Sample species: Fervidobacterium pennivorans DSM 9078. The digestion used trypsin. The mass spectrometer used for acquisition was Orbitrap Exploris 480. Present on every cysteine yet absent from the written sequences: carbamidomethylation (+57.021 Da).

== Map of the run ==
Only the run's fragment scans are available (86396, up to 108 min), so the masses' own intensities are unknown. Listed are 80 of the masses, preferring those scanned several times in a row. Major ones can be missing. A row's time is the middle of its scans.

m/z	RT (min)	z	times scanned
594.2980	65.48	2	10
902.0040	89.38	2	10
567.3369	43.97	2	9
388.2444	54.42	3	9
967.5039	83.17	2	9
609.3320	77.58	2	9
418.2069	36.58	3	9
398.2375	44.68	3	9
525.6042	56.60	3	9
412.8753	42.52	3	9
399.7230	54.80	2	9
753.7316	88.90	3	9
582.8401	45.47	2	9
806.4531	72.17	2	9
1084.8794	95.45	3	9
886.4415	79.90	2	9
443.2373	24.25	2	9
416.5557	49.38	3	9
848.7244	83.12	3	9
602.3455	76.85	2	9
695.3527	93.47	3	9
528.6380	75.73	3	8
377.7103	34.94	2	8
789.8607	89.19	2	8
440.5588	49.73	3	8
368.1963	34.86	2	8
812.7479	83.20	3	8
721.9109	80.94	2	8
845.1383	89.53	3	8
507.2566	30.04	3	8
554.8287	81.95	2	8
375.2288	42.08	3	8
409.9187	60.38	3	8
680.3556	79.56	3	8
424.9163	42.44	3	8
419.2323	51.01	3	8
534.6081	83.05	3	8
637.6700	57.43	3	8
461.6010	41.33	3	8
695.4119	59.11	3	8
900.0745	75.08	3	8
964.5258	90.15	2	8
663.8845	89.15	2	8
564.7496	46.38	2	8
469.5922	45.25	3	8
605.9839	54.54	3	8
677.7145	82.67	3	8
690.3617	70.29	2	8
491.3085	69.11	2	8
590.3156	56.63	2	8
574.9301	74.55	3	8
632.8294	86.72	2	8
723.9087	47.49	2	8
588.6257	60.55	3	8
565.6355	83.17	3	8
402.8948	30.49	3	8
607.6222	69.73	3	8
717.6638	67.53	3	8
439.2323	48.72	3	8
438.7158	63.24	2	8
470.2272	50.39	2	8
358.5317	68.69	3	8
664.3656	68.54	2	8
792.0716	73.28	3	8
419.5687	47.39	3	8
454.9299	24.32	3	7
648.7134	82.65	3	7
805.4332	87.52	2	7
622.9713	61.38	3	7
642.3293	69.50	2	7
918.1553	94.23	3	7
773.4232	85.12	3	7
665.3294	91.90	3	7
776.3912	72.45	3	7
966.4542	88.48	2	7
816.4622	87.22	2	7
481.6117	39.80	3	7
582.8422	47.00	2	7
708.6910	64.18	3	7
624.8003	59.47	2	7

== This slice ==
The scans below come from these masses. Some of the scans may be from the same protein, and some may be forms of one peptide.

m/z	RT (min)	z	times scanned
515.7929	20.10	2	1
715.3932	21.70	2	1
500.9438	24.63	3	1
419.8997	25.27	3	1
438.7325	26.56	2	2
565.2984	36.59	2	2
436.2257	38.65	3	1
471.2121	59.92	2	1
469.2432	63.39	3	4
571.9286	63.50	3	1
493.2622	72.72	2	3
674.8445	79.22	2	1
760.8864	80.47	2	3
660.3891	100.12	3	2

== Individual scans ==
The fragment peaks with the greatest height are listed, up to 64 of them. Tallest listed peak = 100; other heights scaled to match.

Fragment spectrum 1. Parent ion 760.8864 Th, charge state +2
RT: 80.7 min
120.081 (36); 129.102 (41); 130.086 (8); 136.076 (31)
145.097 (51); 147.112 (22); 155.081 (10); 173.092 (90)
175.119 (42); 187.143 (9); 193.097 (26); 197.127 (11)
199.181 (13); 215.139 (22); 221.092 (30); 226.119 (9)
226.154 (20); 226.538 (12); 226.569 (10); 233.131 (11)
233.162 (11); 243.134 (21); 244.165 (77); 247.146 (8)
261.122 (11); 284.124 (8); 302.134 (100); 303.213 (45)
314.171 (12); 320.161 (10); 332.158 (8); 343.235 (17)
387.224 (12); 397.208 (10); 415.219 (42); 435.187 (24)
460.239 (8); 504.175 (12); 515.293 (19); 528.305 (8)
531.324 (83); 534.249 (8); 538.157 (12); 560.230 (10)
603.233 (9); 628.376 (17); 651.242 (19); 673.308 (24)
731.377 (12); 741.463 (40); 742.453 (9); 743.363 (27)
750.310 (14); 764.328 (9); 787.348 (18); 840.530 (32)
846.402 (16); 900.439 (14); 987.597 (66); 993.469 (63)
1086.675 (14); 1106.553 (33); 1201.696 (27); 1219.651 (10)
Top hit: TAELIFDDCIVPK, 0.99
Fragment assignments: 120.081 -> immonium F, 129.102 -> y1-H2O, 130.086 -> y1-NH3, 145.097 -> a2, 147.112 -> y1, 155.081 -> b2-H2O, 173.092 -> b2, 226.154 -> y2-H2O, 244.165 -> y2, 284.124 -> b3-H2O, 302.134 -> b3, 314.171 -> internal-AEL, 343.235 -> y3, 387.224 -> a4, 397.208 -> b4-H2O, 415.219 -> b4, 504.175 -> internal-DDCI, 528.305 -> b5, 538.157 -> internal-FDDC, 731.377 -> y6, 846.402 -> y7, 993.469 -> y8, 1106.553 -> y9

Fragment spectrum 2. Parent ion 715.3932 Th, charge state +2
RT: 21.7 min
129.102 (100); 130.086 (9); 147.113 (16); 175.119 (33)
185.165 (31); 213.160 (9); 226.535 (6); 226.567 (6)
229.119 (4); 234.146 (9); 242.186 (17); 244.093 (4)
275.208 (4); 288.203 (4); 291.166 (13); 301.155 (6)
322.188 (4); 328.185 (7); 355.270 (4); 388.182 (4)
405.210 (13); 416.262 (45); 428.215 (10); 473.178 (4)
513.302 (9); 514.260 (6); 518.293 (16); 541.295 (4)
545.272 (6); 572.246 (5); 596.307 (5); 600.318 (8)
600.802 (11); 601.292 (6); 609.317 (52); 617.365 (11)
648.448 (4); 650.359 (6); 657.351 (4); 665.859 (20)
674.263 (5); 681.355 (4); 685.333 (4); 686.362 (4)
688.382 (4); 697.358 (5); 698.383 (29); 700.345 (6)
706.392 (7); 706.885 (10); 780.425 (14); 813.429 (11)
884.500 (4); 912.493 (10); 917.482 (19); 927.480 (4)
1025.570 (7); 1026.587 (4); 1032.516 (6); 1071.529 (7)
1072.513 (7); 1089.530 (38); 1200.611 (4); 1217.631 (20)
Top hit: VLKGDHYVLNGSK, 0.99
Fragment assignments: 129.102 -> y1-H2O, 130.086 -> y1-NH3, 147.113 -> y1, 185.165 -> a2, 213.160 -> b2, 234.146 -> y2, 242.186 -> internal-LK, 291.166 -> y3, 388.182 -> y4-NH3, 405.210 -> y4, 473.178 -> internal-GDHY, 513.302 -> b5, 518.293 -> y5, 545.272 -> y10^2, 600.318 -> y11-H2O^2, 600.802 -> y11-NH3^2, 609.317 -> y11^2, 617.365 -> y6, 650.359 -> b6, 657.351 -> y12-NH3^2, 665.859 -> y12^2, 706.392 -> prec-H2O^2, 706.885 -> prec-NH3^2, 780.425 -> y7, 813.429 -> b7, 884.500 -> a8, 912.493 -> b8, 917.482 -> y8, 1025.570 -> b9, 1032.516 -> y9, 1071.529 -> y10-H2O, 1072.513 -> y10-NH3, 1089.530 -> y10, 1200.611 -> y11-NH3, 1217.631 -> y11

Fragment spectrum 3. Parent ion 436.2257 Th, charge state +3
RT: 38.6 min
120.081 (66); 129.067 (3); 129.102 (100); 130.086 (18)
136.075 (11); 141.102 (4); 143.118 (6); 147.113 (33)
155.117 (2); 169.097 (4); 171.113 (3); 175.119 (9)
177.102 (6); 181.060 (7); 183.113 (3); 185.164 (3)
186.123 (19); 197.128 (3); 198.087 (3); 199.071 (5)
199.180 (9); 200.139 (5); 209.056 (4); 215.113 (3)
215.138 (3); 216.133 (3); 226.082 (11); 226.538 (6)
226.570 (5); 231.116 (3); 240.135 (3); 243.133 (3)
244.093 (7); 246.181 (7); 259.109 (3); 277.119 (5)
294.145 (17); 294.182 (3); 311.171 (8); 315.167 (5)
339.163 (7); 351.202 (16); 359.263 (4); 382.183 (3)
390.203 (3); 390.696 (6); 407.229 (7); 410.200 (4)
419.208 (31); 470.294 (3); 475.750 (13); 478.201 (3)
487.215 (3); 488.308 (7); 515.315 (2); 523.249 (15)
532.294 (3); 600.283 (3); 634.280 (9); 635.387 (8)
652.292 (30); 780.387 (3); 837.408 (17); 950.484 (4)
Top hit: ENLLGKEGDGFK, 0.99
Fragment assignments: 120.081 -> immonium F, 129.102 -> y1-H2O, 130.086 -> y1-NH3, 143.118 -> internal-LG-CO, 147.113 -> y1, 171.113 -> internal-LG, 186.123 -> internal-GK, 226.082 -> b2-H2O, 244.093 -> b2, 294.182 -> y2, 315.167 -> internal-GKE, 339.163 -> b3-H2O, 351.202 -> y3, 382.183 -> y7-NH3^2, 390.696 -> y7^2, 410.200 -> y8-H2O^2, 419.208 -> y8^2, 475.750 -> y9^2, 523.249 -> y5, 532.294 -> y10^2, 634.280 -> y6-H2O, 652.292 -> y6, 780.387 -> y7, 837.408 -> y8, 950.484 -> y9

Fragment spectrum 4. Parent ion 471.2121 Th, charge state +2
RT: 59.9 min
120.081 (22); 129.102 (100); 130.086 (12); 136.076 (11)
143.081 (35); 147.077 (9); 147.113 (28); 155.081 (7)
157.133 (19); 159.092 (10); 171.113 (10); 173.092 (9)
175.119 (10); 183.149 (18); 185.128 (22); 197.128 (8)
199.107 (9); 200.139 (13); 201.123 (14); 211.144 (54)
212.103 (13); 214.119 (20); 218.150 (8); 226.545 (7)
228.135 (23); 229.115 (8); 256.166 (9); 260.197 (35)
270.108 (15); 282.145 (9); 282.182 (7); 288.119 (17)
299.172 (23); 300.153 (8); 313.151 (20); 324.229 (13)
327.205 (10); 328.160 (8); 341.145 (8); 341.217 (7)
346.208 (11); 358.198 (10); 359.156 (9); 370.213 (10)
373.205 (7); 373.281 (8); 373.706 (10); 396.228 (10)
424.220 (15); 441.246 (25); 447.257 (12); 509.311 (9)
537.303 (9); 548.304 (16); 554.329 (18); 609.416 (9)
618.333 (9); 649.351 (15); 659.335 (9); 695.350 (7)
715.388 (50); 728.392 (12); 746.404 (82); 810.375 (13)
Top hit: MDWNFTK, 0.75
Fragment assignments: 120.081 -> immonium F, 129.102 -> y1-H2O, 130.086 -> y1-NH3, 147.113 -> y1, 159.092 -> immonium W, 695.350 -> y5, 810.375 -> y6

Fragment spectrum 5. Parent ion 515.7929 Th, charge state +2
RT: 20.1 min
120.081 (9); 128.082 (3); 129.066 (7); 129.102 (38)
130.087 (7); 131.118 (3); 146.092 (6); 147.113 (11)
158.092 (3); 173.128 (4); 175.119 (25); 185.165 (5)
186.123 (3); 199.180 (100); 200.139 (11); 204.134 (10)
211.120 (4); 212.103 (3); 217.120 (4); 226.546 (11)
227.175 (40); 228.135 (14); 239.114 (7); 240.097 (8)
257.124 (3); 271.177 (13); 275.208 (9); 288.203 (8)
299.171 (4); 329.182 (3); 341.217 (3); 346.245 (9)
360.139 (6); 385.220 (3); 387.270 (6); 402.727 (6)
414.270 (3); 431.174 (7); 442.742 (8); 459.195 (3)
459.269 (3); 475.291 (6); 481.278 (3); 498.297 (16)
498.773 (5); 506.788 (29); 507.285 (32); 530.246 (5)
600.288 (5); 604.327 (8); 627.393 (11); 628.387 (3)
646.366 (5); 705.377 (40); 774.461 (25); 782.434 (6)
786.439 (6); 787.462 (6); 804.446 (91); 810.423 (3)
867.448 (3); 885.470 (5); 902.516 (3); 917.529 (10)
Top hit: QQFGRPIGK, 0.99
Fragment assignments: 120.081 -> immonium F, 129.102 -> y1-H2O, 130.087 -> y1-NH3, 147.113 -> y1, 186.123 -> y2-H2O, 204.134 -> y2, 239.114 -> b2-H2O, 240.097 -> b2-NH3, 257.124 -> b2, 414.270 -> y4, 442.742 -> b8^2, 506.788 -> prec-H2O^2, 507.285 -> prec-H2O^2 13C, 600.288 -> b5-NH3, 627.393 -> y6, 774.461 -> y7, 810.423 -> b7-NH3, 867.448 -> b8-NH3, 902.516 -> y8
Probably mixed in: LIVTEEAKK (2+, m/z 515.81): 227.175 -> b2, 275.208 -> y2, 346.245 -> y3, 475.291 -> y4, 604.327 -> y5, 705.377 -> y6, 804.446 -> y7, 917.529 -> y8

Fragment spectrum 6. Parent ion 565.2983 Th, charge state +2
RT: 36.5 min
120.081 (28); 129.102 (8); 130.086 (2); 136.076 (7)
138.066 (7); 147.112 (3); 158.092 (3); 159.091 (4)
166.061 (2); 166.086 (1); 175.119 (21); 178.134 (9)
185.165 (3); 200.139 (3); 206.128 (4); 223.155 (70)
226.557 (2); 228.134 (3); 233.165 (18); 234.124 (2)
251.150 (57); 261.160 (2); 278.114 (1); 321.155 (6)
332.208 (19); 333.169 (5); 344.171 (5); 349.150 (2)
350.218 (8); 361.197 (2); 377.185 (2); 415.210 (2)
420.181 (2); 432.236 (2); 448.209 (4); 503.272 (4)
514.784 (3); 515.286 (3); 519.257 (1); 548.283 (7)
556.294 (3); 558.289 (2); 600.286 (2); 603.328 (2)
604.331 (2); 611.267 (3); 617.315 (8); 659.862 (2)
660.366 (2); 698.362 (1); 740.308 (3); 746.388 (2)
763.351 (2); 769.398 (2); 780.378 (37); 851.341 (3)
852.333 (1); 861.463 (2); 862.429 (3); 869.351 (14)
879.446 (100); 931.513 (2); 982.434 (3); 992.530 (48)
Top hit: HLVYNAAWR, 0.99
Fragment assignments: 136.076 -> immonium Y, 158.092 -> y1-NH3, 159.091 -> immonium W, 175.119 -> y1, 223.155 -> a2, 251.150 -> b2, 278.114 -> internal-YN, 332.208 -> b3-H2O, 344.171 -> y2-NH3, 349.150 -> internal-YNA, 350.218 -> b3, 361.197 -> y2, 377.185 -> internal-VYN, 415.210 -> y3-NH3, 432.236 -> y3, 503.272 -> y4, 556.294 -> prec-H2O^2, 600.286 -> y5-NH3, 617.315 -> y5, 698.362 -> b6, 763.351 -> y6-NH3, 769.398 -> b7, 780.378 -> y6, 879.446 -> y7, 992.530 -> y8

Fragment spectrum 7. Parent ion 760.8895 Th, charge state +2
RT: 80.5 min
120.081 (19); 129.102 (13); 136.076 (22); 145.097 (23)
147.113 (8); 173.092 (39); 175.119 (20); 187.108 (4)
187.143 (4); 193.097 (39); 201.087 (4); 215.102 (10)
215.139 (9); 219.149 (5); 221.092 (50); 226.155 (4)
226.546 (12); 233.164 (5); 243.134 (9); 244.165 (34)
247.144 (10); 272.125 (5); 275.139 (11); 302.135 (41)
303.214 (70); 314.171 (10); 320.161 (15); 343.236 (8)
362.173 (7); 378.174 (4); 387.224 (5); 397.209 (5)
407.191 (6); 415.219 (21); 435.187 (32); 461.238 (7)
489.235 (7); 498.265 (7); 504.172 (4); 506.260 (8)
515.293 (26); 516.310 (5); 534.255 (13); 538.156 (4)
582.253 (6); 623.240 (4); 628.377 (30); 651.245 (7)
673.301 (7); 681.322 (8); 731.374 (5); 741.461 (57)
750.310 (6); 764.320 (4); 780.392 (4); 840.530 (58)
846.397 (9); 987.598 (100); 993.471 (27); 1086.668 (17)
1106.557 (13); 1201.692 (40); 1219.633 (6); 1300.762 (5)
Same precursor as scan 1 and at about the same time. Recurring here: scan 1's b4, y1, y2, y3, y6, y7, y8 and y9.
Top hit: TAELIFDDCIVPK, 0.99
Fragment assignments: 120.081 -> immonium F, 129.102 -> y1-H2O, 145.097 -> a2, 147.113 -> y1, 173.092 -> b2, 226.155 -> y2-H2O, 244.165 -> y2, 302.135 -> b3, 314.171 -> internal-AEL, 343.236 -> y3, 387.224 -> a4, 397.209 -> b4-H2O, 415.219 -> b4, 504.172 -> internal-DDCI, 538.156 -> internal-FDDC, 731.374 -> y6, 846.397 -> y7, 993.471 -> y8, 1106.557 -> y9, 1219.633 -> y10

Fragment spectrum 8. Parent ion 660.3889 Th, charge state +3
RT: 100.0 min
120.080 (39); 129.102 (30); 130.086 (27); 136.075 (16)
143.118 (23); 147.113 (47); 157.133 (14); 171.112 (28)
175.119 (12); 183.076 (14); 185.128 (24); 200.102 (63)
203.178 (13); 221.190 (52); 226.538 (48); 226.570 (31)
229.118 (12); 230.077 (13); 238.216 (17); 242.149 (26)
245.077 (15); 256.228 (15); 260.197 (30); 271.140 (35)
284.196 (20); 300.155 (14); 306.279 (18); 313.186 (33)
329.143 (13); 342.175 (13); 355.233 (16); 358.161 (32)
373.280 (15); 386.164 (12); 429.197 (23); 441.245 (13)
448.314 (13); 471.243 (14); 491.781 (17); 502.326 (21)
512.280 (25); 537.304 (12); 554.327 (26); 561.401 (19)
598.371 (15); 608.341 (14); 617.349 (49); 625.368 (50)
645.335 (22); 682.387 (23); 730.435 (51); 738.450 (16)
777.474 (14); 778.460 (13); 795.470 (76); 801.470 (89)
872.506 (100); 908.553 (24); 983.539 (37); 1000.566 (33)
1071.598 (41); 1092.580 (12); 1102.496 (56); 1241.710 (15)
Top hit: IGIAAQALGIAQAALDEILK, 0.99
Fragment assignments: 129.102 -> y1-H2O, 130.086 -> y1-NH3, 143.118 -> a2, 147.113 -> y1, 157.133 -> internal-IA-CO, 171.112 -> b2, 185.128 -> internal-IA, 200.102 -> internal-AQ, 229.118 -> internal-LD, 242.149 -> internal-GIA, 245.077 -> internal-DE, 260.197 -> y2, 271.140 -> internal-AAQ, 284.196 -> b3, 300.155 -> internal-ALD, 313.186 -> internal-QAL, 342.175 -> internal-AAQA, 355.233 -> b4, 358.161 -> internal-LDE, 373.280 -> y3, 429.197 -> internal-ALDE, 471.243 -> internal-LDEI, 491.781 -> y9-H2O^2, 502.326 -> y4, 537.304 -> b6-NH3, 554.327 -> b6, 608.341 -> b7-NH3, 617.349 -> y5, 625.368 -> b7, 730.435 -> y6, 738.450 -> b8, 795.470 -> b9, 801.470 -> y7, 872.506 -> y8, 908.553 -> b10, 983.539 -> y9-NH3, 1000.566 -> y9, 1071.598 -> y10, 1241.710 -> y12

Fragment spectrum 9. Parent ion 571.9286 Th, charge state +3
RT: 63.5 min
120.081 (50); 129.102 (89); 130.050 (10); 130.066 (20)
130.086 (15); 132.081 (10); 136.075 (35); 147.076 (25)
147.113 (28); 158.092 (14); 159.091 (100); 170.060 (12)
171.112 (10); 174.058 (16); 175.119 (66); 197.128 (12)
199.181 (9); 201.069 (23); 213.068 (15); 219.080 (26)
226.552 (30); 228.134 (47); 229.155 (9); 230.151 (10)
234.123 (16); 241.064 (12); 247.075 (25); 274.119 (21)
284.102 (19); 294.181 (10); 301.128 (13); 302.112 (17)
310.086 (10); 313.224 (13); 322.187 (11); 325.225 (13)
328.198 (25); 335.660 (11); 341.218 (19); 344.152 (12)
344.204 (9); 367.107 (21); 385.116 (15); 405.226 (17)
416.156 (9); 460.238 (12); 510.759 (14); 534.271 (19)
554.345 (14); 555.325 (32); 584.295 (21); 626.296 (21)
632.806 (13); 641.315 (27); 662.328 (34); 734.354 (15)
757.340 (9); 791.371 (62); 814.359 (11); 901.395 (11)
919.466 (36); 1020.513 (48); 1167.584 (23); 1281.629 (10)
Top hit: MDWNFTKEQEMVR, 0.99
Fragment assignments: 120.081 -> immonium F, 158.092 -> y1-NH3, 159.091 -> immonium W, 175.119 -> y1, 219.080 -> a2, 230.151 -> internal-TK, 247.075 -> b2, 274.119 -> internal-DW-CO, 301.128 -> internal-WN, 302.112 -> internal-DW, 405.226 -> y3, 416.156 -> internal-DWN, 460.238 -> y7^2, 510.759 -> y8^2, 534.271 -> y4, 584.295 -> y9^2, 632.806 -> y10-NH3^2, 641.315 -> y10^2, 662.328 -> y5, 734.354 -> y11^2, 791.371 -> y6, 919.466 -> y7, 1020.513 -> y8, 1167.584 -> y9, 1281.629 -> y10

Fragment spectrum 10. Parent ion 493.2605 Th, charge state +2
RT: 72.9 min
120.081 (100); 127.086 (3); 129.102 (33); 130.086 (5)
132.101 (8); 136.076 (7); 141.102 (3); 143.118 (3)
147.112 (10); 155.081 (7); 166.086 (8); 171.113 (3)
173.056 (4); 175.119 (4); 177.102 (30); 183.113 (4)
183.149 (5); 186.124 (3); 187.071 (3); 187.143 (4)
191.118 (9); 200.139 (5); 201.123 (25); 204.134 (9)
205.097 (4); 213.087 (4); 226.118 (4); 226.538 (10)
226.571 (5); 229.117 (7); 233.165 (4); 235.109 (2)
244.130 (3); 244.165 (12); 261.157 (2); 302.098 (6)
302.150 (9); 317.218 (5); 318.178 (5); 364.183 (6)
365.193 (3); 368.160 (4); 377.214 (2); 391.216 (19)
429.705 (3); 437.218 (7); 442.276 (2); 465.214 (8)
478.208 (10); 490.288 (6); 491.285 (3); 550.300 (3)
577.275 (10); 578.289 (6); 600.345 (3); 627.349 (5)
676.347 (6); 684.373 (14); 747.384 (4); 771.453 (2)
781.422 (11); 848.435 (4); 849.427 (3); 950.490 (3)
Top hit: GFPGFYIGK, 0.99
Fragment assignments: 120.081 -> immonium F, 127.086 -> internal-PG-CO, 129.102 -> y1-H2O, 130.086 -> y1-NH3, 136.076 -> immonium Y, 143.118 -> internal-IG-CO, 147.112 -> y1, 155.081 -> internal-PG, 171.113 -> internal-IG, 177.102 -> a2, 186.124 -> y2-H2O, 204.134 -> y2, 205.097 -> b2, 302.150 -> b3, 317.218 -> y3, 368.160 -> internal-GFY, 391.216 -> y7^2, 465.214 -> internal-PGFY, 627.349 -> y5, 684.373 -> y6, 781.422 -> y7

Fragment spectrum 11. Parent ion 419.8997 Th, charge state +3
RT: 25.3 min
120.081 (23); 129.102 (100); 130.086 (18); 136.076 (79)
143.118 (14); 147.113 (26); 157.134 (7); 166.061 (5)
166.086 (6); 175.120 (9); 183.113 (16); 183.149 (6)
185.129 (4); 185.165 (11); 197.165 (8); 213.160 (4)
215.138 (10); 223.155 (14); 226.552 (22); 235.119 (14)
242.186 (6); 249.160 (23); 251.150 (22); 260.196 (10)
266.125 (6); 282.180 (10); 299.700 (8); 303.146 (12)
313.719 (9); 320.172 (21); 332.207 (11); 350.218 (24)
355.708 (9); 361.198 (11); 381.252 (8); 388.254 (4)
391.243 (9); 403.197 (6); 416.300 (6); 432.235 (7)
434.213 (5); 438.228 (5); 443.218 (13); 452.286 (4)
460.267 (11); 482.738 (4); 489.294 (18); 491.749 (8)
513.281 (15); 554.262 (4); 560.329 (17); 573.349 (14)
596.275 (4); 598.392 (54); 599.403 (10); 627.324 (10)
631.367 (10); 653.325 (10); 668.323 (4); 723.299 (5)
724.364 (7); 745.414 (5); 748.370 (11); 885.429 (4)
Compared with scan 6, this peptide measures about 128.10 Da heavier. Recurring here: that scan's b2 and b3. Shifted by that mass: scan 6's y2 to 489.294 (y3 here), y3 to 560.329 (y4 here), y4 to 631.367 (y5 here), y5 to 745.414 (y6 here).
Top hit: HLVYNAAWRK, 0.99
Fragment assignments: 129.102 -> y1-H2O, 130.086 -> y1-NH3, 136.076 -> immonium Y, 147.113 -> y1, 223.155 -> a2, 251.150 -> b2, 332.207 -> b3-H2O, 350.218 -> b3, 489.294 -> y3, 513.281 -> b4, 560.329 -> y4, 627.324 -> b5, 631.367 -> y5, 745.414 -> y6

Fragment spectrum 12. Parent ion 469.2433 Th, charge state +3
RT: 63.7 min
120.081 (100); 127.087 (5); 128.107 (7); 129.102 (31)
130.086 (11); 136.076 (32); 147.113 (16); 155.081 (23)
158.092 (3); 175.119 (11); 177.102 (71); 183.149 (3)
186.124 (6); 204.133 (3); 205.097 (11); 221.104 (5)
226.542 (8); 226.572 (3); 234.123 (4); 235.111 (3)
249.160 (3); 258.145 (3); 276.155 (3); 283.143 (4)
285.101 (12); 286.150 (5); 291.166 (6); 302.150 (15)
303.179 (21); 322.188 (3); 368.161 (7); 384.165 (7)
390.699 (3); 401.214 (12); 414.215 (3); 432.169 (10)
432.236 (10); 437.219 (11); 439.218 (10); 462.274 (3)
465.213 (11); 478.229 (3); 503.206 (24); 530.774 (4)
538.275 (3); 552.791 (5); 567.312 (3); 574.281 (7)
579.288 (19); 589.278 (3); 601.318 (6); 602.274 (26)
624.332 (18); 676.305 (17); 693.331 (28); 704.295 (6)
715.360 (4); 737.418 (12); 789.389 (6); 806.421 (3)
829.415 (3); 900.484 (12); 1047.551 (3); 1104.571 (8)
Against scan 10, the neutral mass is about 420.20 Da heavier. The peaks in common include that scan's b2, b3 and y1. Shifted by that mass, divided by the ion's charge: scan 10's y2 to 624.332 (y5 here), y3 to 737.418 (y6 here), y5 to 1047.551 (y8 here), y6 to 1104.571 (y9 here), y7^2 to 601.318 (y10^2 here).
Top hit: GFPGFYIGKYEK, 0.99
Fragment assignments: 120.081 -> immonium F, 127.087 -> internal-PG-CO, 129.102 -> y1-H2O, 130.086 -> y1-NH3, 136.076 -> immonium Y, 147.113 -> y1, 155.081 -> internal-PG, 177.102 -> a2, 186.124 -> internal-GK, 205.097 -> b2, 258.145 -> y2-H2O, 276.155 -> y2, 302.150 -> b3, 368.161 -> internal-GFY, 401.214 -> y10^3, 439.218 -> y3, 462.274 -> internal-YIGK, 465.213 -> internal-PGFY, 478.229 -> internal-GKYE, 552.791 -> y9^2, 567.312 -> y4, 601.318 -> y10^2, 624.332 -> y5, 737.418 -> y6, 900.484 -> y7, 1047.551 -> y8, 1104.571 -> y9
Probably mixed in: M(ox)HFAVINFEQR (3+, m/z 469.90): 175.119 -> y1, 285.101 -> b2, 303.179 -> y2, 432.169 -> b3, 503.206 -> b4, 579.288 -> y4, 602.274 -> b5, 693.331 -> y5, 715.360 -> b6, 806.421 -> y6

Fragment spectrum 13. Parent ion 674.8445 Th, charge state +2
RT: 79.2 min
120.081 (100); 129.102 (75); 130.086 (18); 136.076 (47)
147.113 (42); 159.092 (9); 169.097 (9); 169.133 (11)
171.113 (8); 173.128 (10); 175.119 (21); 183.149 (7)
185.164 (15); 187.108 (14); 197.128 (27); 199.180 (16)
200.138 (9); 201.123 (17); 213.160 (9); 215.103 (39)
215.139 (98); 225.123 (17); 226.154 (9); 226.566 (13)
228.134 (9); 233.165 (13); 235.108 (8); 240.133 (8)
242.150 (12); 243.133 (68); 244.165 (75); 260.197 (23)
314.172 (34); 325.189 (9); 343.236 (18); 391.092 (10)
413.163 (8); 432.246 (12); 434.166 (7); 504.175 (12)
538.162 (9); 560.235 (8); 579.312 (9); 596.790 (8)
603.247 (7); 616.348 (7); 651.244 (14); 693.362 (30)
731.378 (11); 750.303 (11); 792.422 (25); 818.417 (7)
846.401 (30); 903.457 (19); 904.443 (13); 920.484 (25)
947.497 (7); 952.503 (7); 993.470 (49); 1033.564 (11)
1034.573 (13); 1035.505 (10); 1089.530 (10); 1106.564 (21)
Against scan 1, this peptide measures about 172.08 Da lighter. Recurring here: that scan's y1, y2, y3, y6, y7, y8 and y9. Moved by the same mass: that scan's b4 to 243.133 (b2 here).
Top hit: ELIFDDCIVPK, 0.99
Fragment assignments: 120.081 -> immonium F, 129.102 -> y1-H2O, 130.086 -> y1-NH3, 147.113 -> y1, 169.133 -> internal-VP-CO, 185.164 -> internal-IV-CO, 197.128 -> internal-VP, 213.160 -> internal-IV, 215.139 -> a2, 225.123 -> b2-H2O, 226.154 -> y2-H2O, 243.133 -> b2, 244.165 -> y2, 343.236 -> y3, 391.092 -> internal-DDC, 504.175 -> internal-DDCI, 538.162 -> internal-FDDC, 616.348 -> y5, 731.378 -> y6, 846.401 -> y7, 993.470 -> y8, 1089.530 -> y9-NH3, 1106.564 -> y9

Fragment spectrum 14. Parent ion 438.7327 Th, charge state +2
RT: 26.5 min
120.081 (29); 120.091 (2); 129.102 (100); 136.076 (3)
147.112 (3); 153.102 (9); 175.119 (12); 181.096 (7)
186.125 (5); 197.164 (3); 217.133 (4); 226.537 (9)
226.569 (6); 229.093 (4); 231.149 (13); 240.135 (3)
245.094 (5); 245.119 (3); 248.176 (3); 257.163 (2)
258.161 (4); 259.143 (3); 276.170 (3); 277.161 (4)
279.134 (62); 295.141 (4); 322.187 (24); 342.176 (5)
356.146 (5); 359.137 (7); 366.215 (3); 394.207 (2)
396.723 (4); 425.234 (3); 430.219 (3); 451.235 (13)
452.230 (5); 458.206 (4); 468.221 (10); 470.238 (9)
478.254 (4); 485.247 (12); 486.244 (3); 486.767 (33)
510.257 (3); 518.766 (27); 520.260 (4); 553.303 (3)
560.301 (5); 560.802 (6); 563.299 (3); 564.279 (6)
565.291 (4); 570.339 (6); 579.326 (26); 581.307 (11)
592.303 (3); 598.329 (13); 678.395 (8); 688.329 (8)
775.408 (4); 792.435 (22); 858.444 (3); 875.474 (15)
Top hit: KQNNLPY, 0.85
Fragment assignments: 136.076 -> immonium Y, 240.135 -> b2-NH3, 257.163 -> b2, 279.134 -> y2, 430.219 -> prec-NH3^2, 468.221 -> b4-NH3, 485.247 -> b4, 570.339 -> a5, 581.307 -> b5-NH3, 598.329 -> b5

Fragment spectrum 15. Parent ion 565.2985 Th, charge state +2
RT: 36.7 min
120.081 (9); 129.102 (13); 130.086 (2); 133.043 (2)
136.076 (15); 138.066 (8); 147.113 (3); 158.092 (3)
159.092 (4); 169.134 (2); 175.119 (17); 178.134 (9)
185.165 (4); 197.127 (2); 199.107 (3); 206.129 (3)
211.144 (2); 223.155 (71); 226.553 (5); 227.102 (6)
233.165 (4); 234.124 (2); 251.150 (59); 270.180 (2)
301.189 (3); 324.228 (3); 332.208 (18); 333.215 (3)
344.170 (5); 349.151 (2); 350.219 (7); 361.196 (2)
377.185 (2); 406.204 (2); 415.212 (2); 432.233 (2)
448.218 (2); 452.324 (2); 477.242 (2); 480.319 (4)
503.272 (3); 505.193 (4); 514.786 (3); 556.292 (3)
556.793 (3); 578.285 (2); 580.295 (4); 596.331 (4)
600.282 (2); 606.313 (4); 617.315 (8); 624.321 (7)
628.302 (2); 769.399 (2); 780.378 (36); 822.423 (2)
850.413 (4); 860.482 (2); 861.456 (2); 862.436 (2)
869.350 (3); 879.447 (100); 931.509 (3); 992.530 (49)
The same precursor as scan 6 and at about the same time. Recurring here: scan 6's y1, y2, y3, y4, y5, y6, y7 and y8.
Top hit: HLVYNAAWR, 0.99
Fragment assignments: 136.076 -> immonium Y, 158.092 -> y1-NH3, 159.092 -> immonium W, 175.119 -> y1, 223.155 -> a2, 251.150 -> b2, 332.208 -> b3-H2O, 344.170 -> y2-NH3, 349.151 -> internal-YNA, 350.219 -> b3, 361.196 -> y2, 377.185 -> internal-VYN, 415.212 -> y3-NH3, 432.233 -> y3, 448.218 -> internal-VYNA, 503.272 -> y4, 556.292 -> prec-H2O^2, 556.793 -> prec-H2O^2 13C, 600.282 -> y5-NH3, 617.315 -> y5, 769.399 -> b7, 780.378 -> y6, 879.447 -> y7, 992.530 -> y8

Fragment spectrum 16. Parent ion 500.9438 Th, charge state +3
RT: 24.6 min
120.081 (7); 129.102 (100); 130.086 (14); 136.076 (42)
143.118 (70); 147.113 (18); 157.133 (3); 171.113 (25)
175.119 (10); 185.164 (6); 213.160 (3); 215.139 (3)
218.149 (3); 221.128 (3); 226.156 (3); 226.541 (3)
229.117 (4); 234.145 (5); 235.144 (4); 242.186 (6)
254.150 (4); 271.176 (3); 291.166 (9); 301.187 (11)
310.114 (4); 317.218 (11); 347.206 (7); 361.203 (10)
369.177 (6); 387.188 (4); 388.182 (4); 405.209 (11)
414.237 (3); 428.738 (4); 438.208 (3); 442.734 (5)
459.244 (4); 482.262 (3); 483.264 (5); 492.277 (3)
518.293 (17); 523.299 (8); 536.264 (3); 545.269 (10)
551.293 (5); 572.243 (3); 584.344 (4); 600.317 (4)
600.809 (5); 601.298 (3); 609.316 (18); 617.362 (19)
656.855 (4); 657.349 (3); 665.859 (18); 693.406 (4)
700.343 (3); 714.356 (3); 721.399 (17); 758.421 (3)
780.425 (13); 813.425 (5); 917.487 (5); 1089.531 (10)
Relative to scan 2, the neutral mass is about 71.04 Da heavier. The peaks in common include that scan's y5, y6, y7, y8, y10, y10^2, y11^2 and y12^2. Moved by the same mass: that scan's b5 to 584.344 (b6 here), b6 to 721.399 (b7 here).
Top hit: AVLKGDHYVLNGSK, 0.99
Fragment assignments: 129.102 -> y1-H2O, 130.086 -> y1-NH3, 136.076 -> immonium Y, 143.118 -> a2, 147.113 -> y1, 171.113 -> b2, 185.164 -> internal-VL-CO, 213.160 -> internal-VL, 226.156 -> b5-H2O^2, 234.145 -> y2, 242.186 -> internal-LK, 291.166 -> y3, 310.114 -> internal-GDH, 361.203 -> b7^2, 388.182 -> y4-NH3, 405.209 -> y4, 414.237 -> internal-LKGD, 438.208 -> internal-KGDH, 442.734 -> b8^2, 459.244 -> y8^2, 483.264 -> b9-H2O^2, 518.293 -> y5, 536.264 -> y10-H2O^2, 545.269 -> y10^2, 584.344 -> b6, 600.317 -> y11-H2O^2, 600.809 -> y11-NH3^2, 609.316 -> y11^2, 617.362 -> y6, 656.855 -> y12-H2O^2, 657.349 -> y12-NH3^2, 665.859 -> y12^2, 693.406 -> a7, 721.399 -> b7, 780.425 -> y7, 917.487 -> y8, 1089.531 -> y10

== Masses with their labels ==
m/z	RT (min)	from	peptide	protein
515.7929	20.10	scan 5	QQFGRPIGK	Acyl-CoA dehydrogenase (H9UBD8)
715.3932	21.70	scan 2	VLKGDHYVLNGSK	Acyl-CoA dehydrogenase (H9UBD8)
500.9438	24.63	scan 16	AVLKGDHYVLNGSK	Acyl-CoA dehydrogenase (H9UBD8)
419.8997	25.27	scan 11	HLVYNAAWRK	Acyl-CoA dehydrogenase (H9UBD8)
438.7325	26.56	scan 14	KQNNLPY	Acyl-CoA dehydrogenase (H9UBD8)
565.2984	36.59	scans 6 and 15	HLVYNAAWR	Acyl-CoA dehydrogenase (H9UBD8)
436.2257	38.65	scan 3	ENLLGKEGDGFK	Acyl-CoA dehydrogenase (H9UBD8)
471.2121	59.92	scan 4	MDWNFTK (uncertain)	Acyl-CoA dehydrogenase (H9UBD8), if the peptide is right
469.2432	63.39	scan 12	GFPGFYIGKYEK	Acyl-CoA dehydrogenase (H9UBD8)
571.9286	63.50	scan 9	MDWNFTKEQEMVR	Acyl-CoA dehydrogenase (H9UBD8)
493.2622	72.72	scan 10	GFPGFYIGK	Acyl-CoA dehydrogenase (H9UBD8)
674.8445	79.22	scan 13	ELIFDDCIVPK	Acyl-CoA dehydrogenase (H9UBD8)
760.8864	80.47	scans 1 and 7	TAELIFDDCIVPK	Acyl-CoA dehydrogenase (H9UBD8)
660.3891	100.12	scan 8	IGIAAQALGIAQAALDEILK	Acyl-CoA dehydrogenase (H9UBD8)

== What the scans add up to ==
- Scans 1, 2, 3, 5, 6, 7, 8, 9, 10, 11, 12, 13, 14, 15 and 16: 13 peptides of Acyl-CoA dehydrogenase (Ferpe_0708, H9UBD8). These scans cover residues 1-13, 141-154, 189-200, 209-233, 244-263, 269-277 and 297-312 of its 380 residues. Scan 4 may belong here too.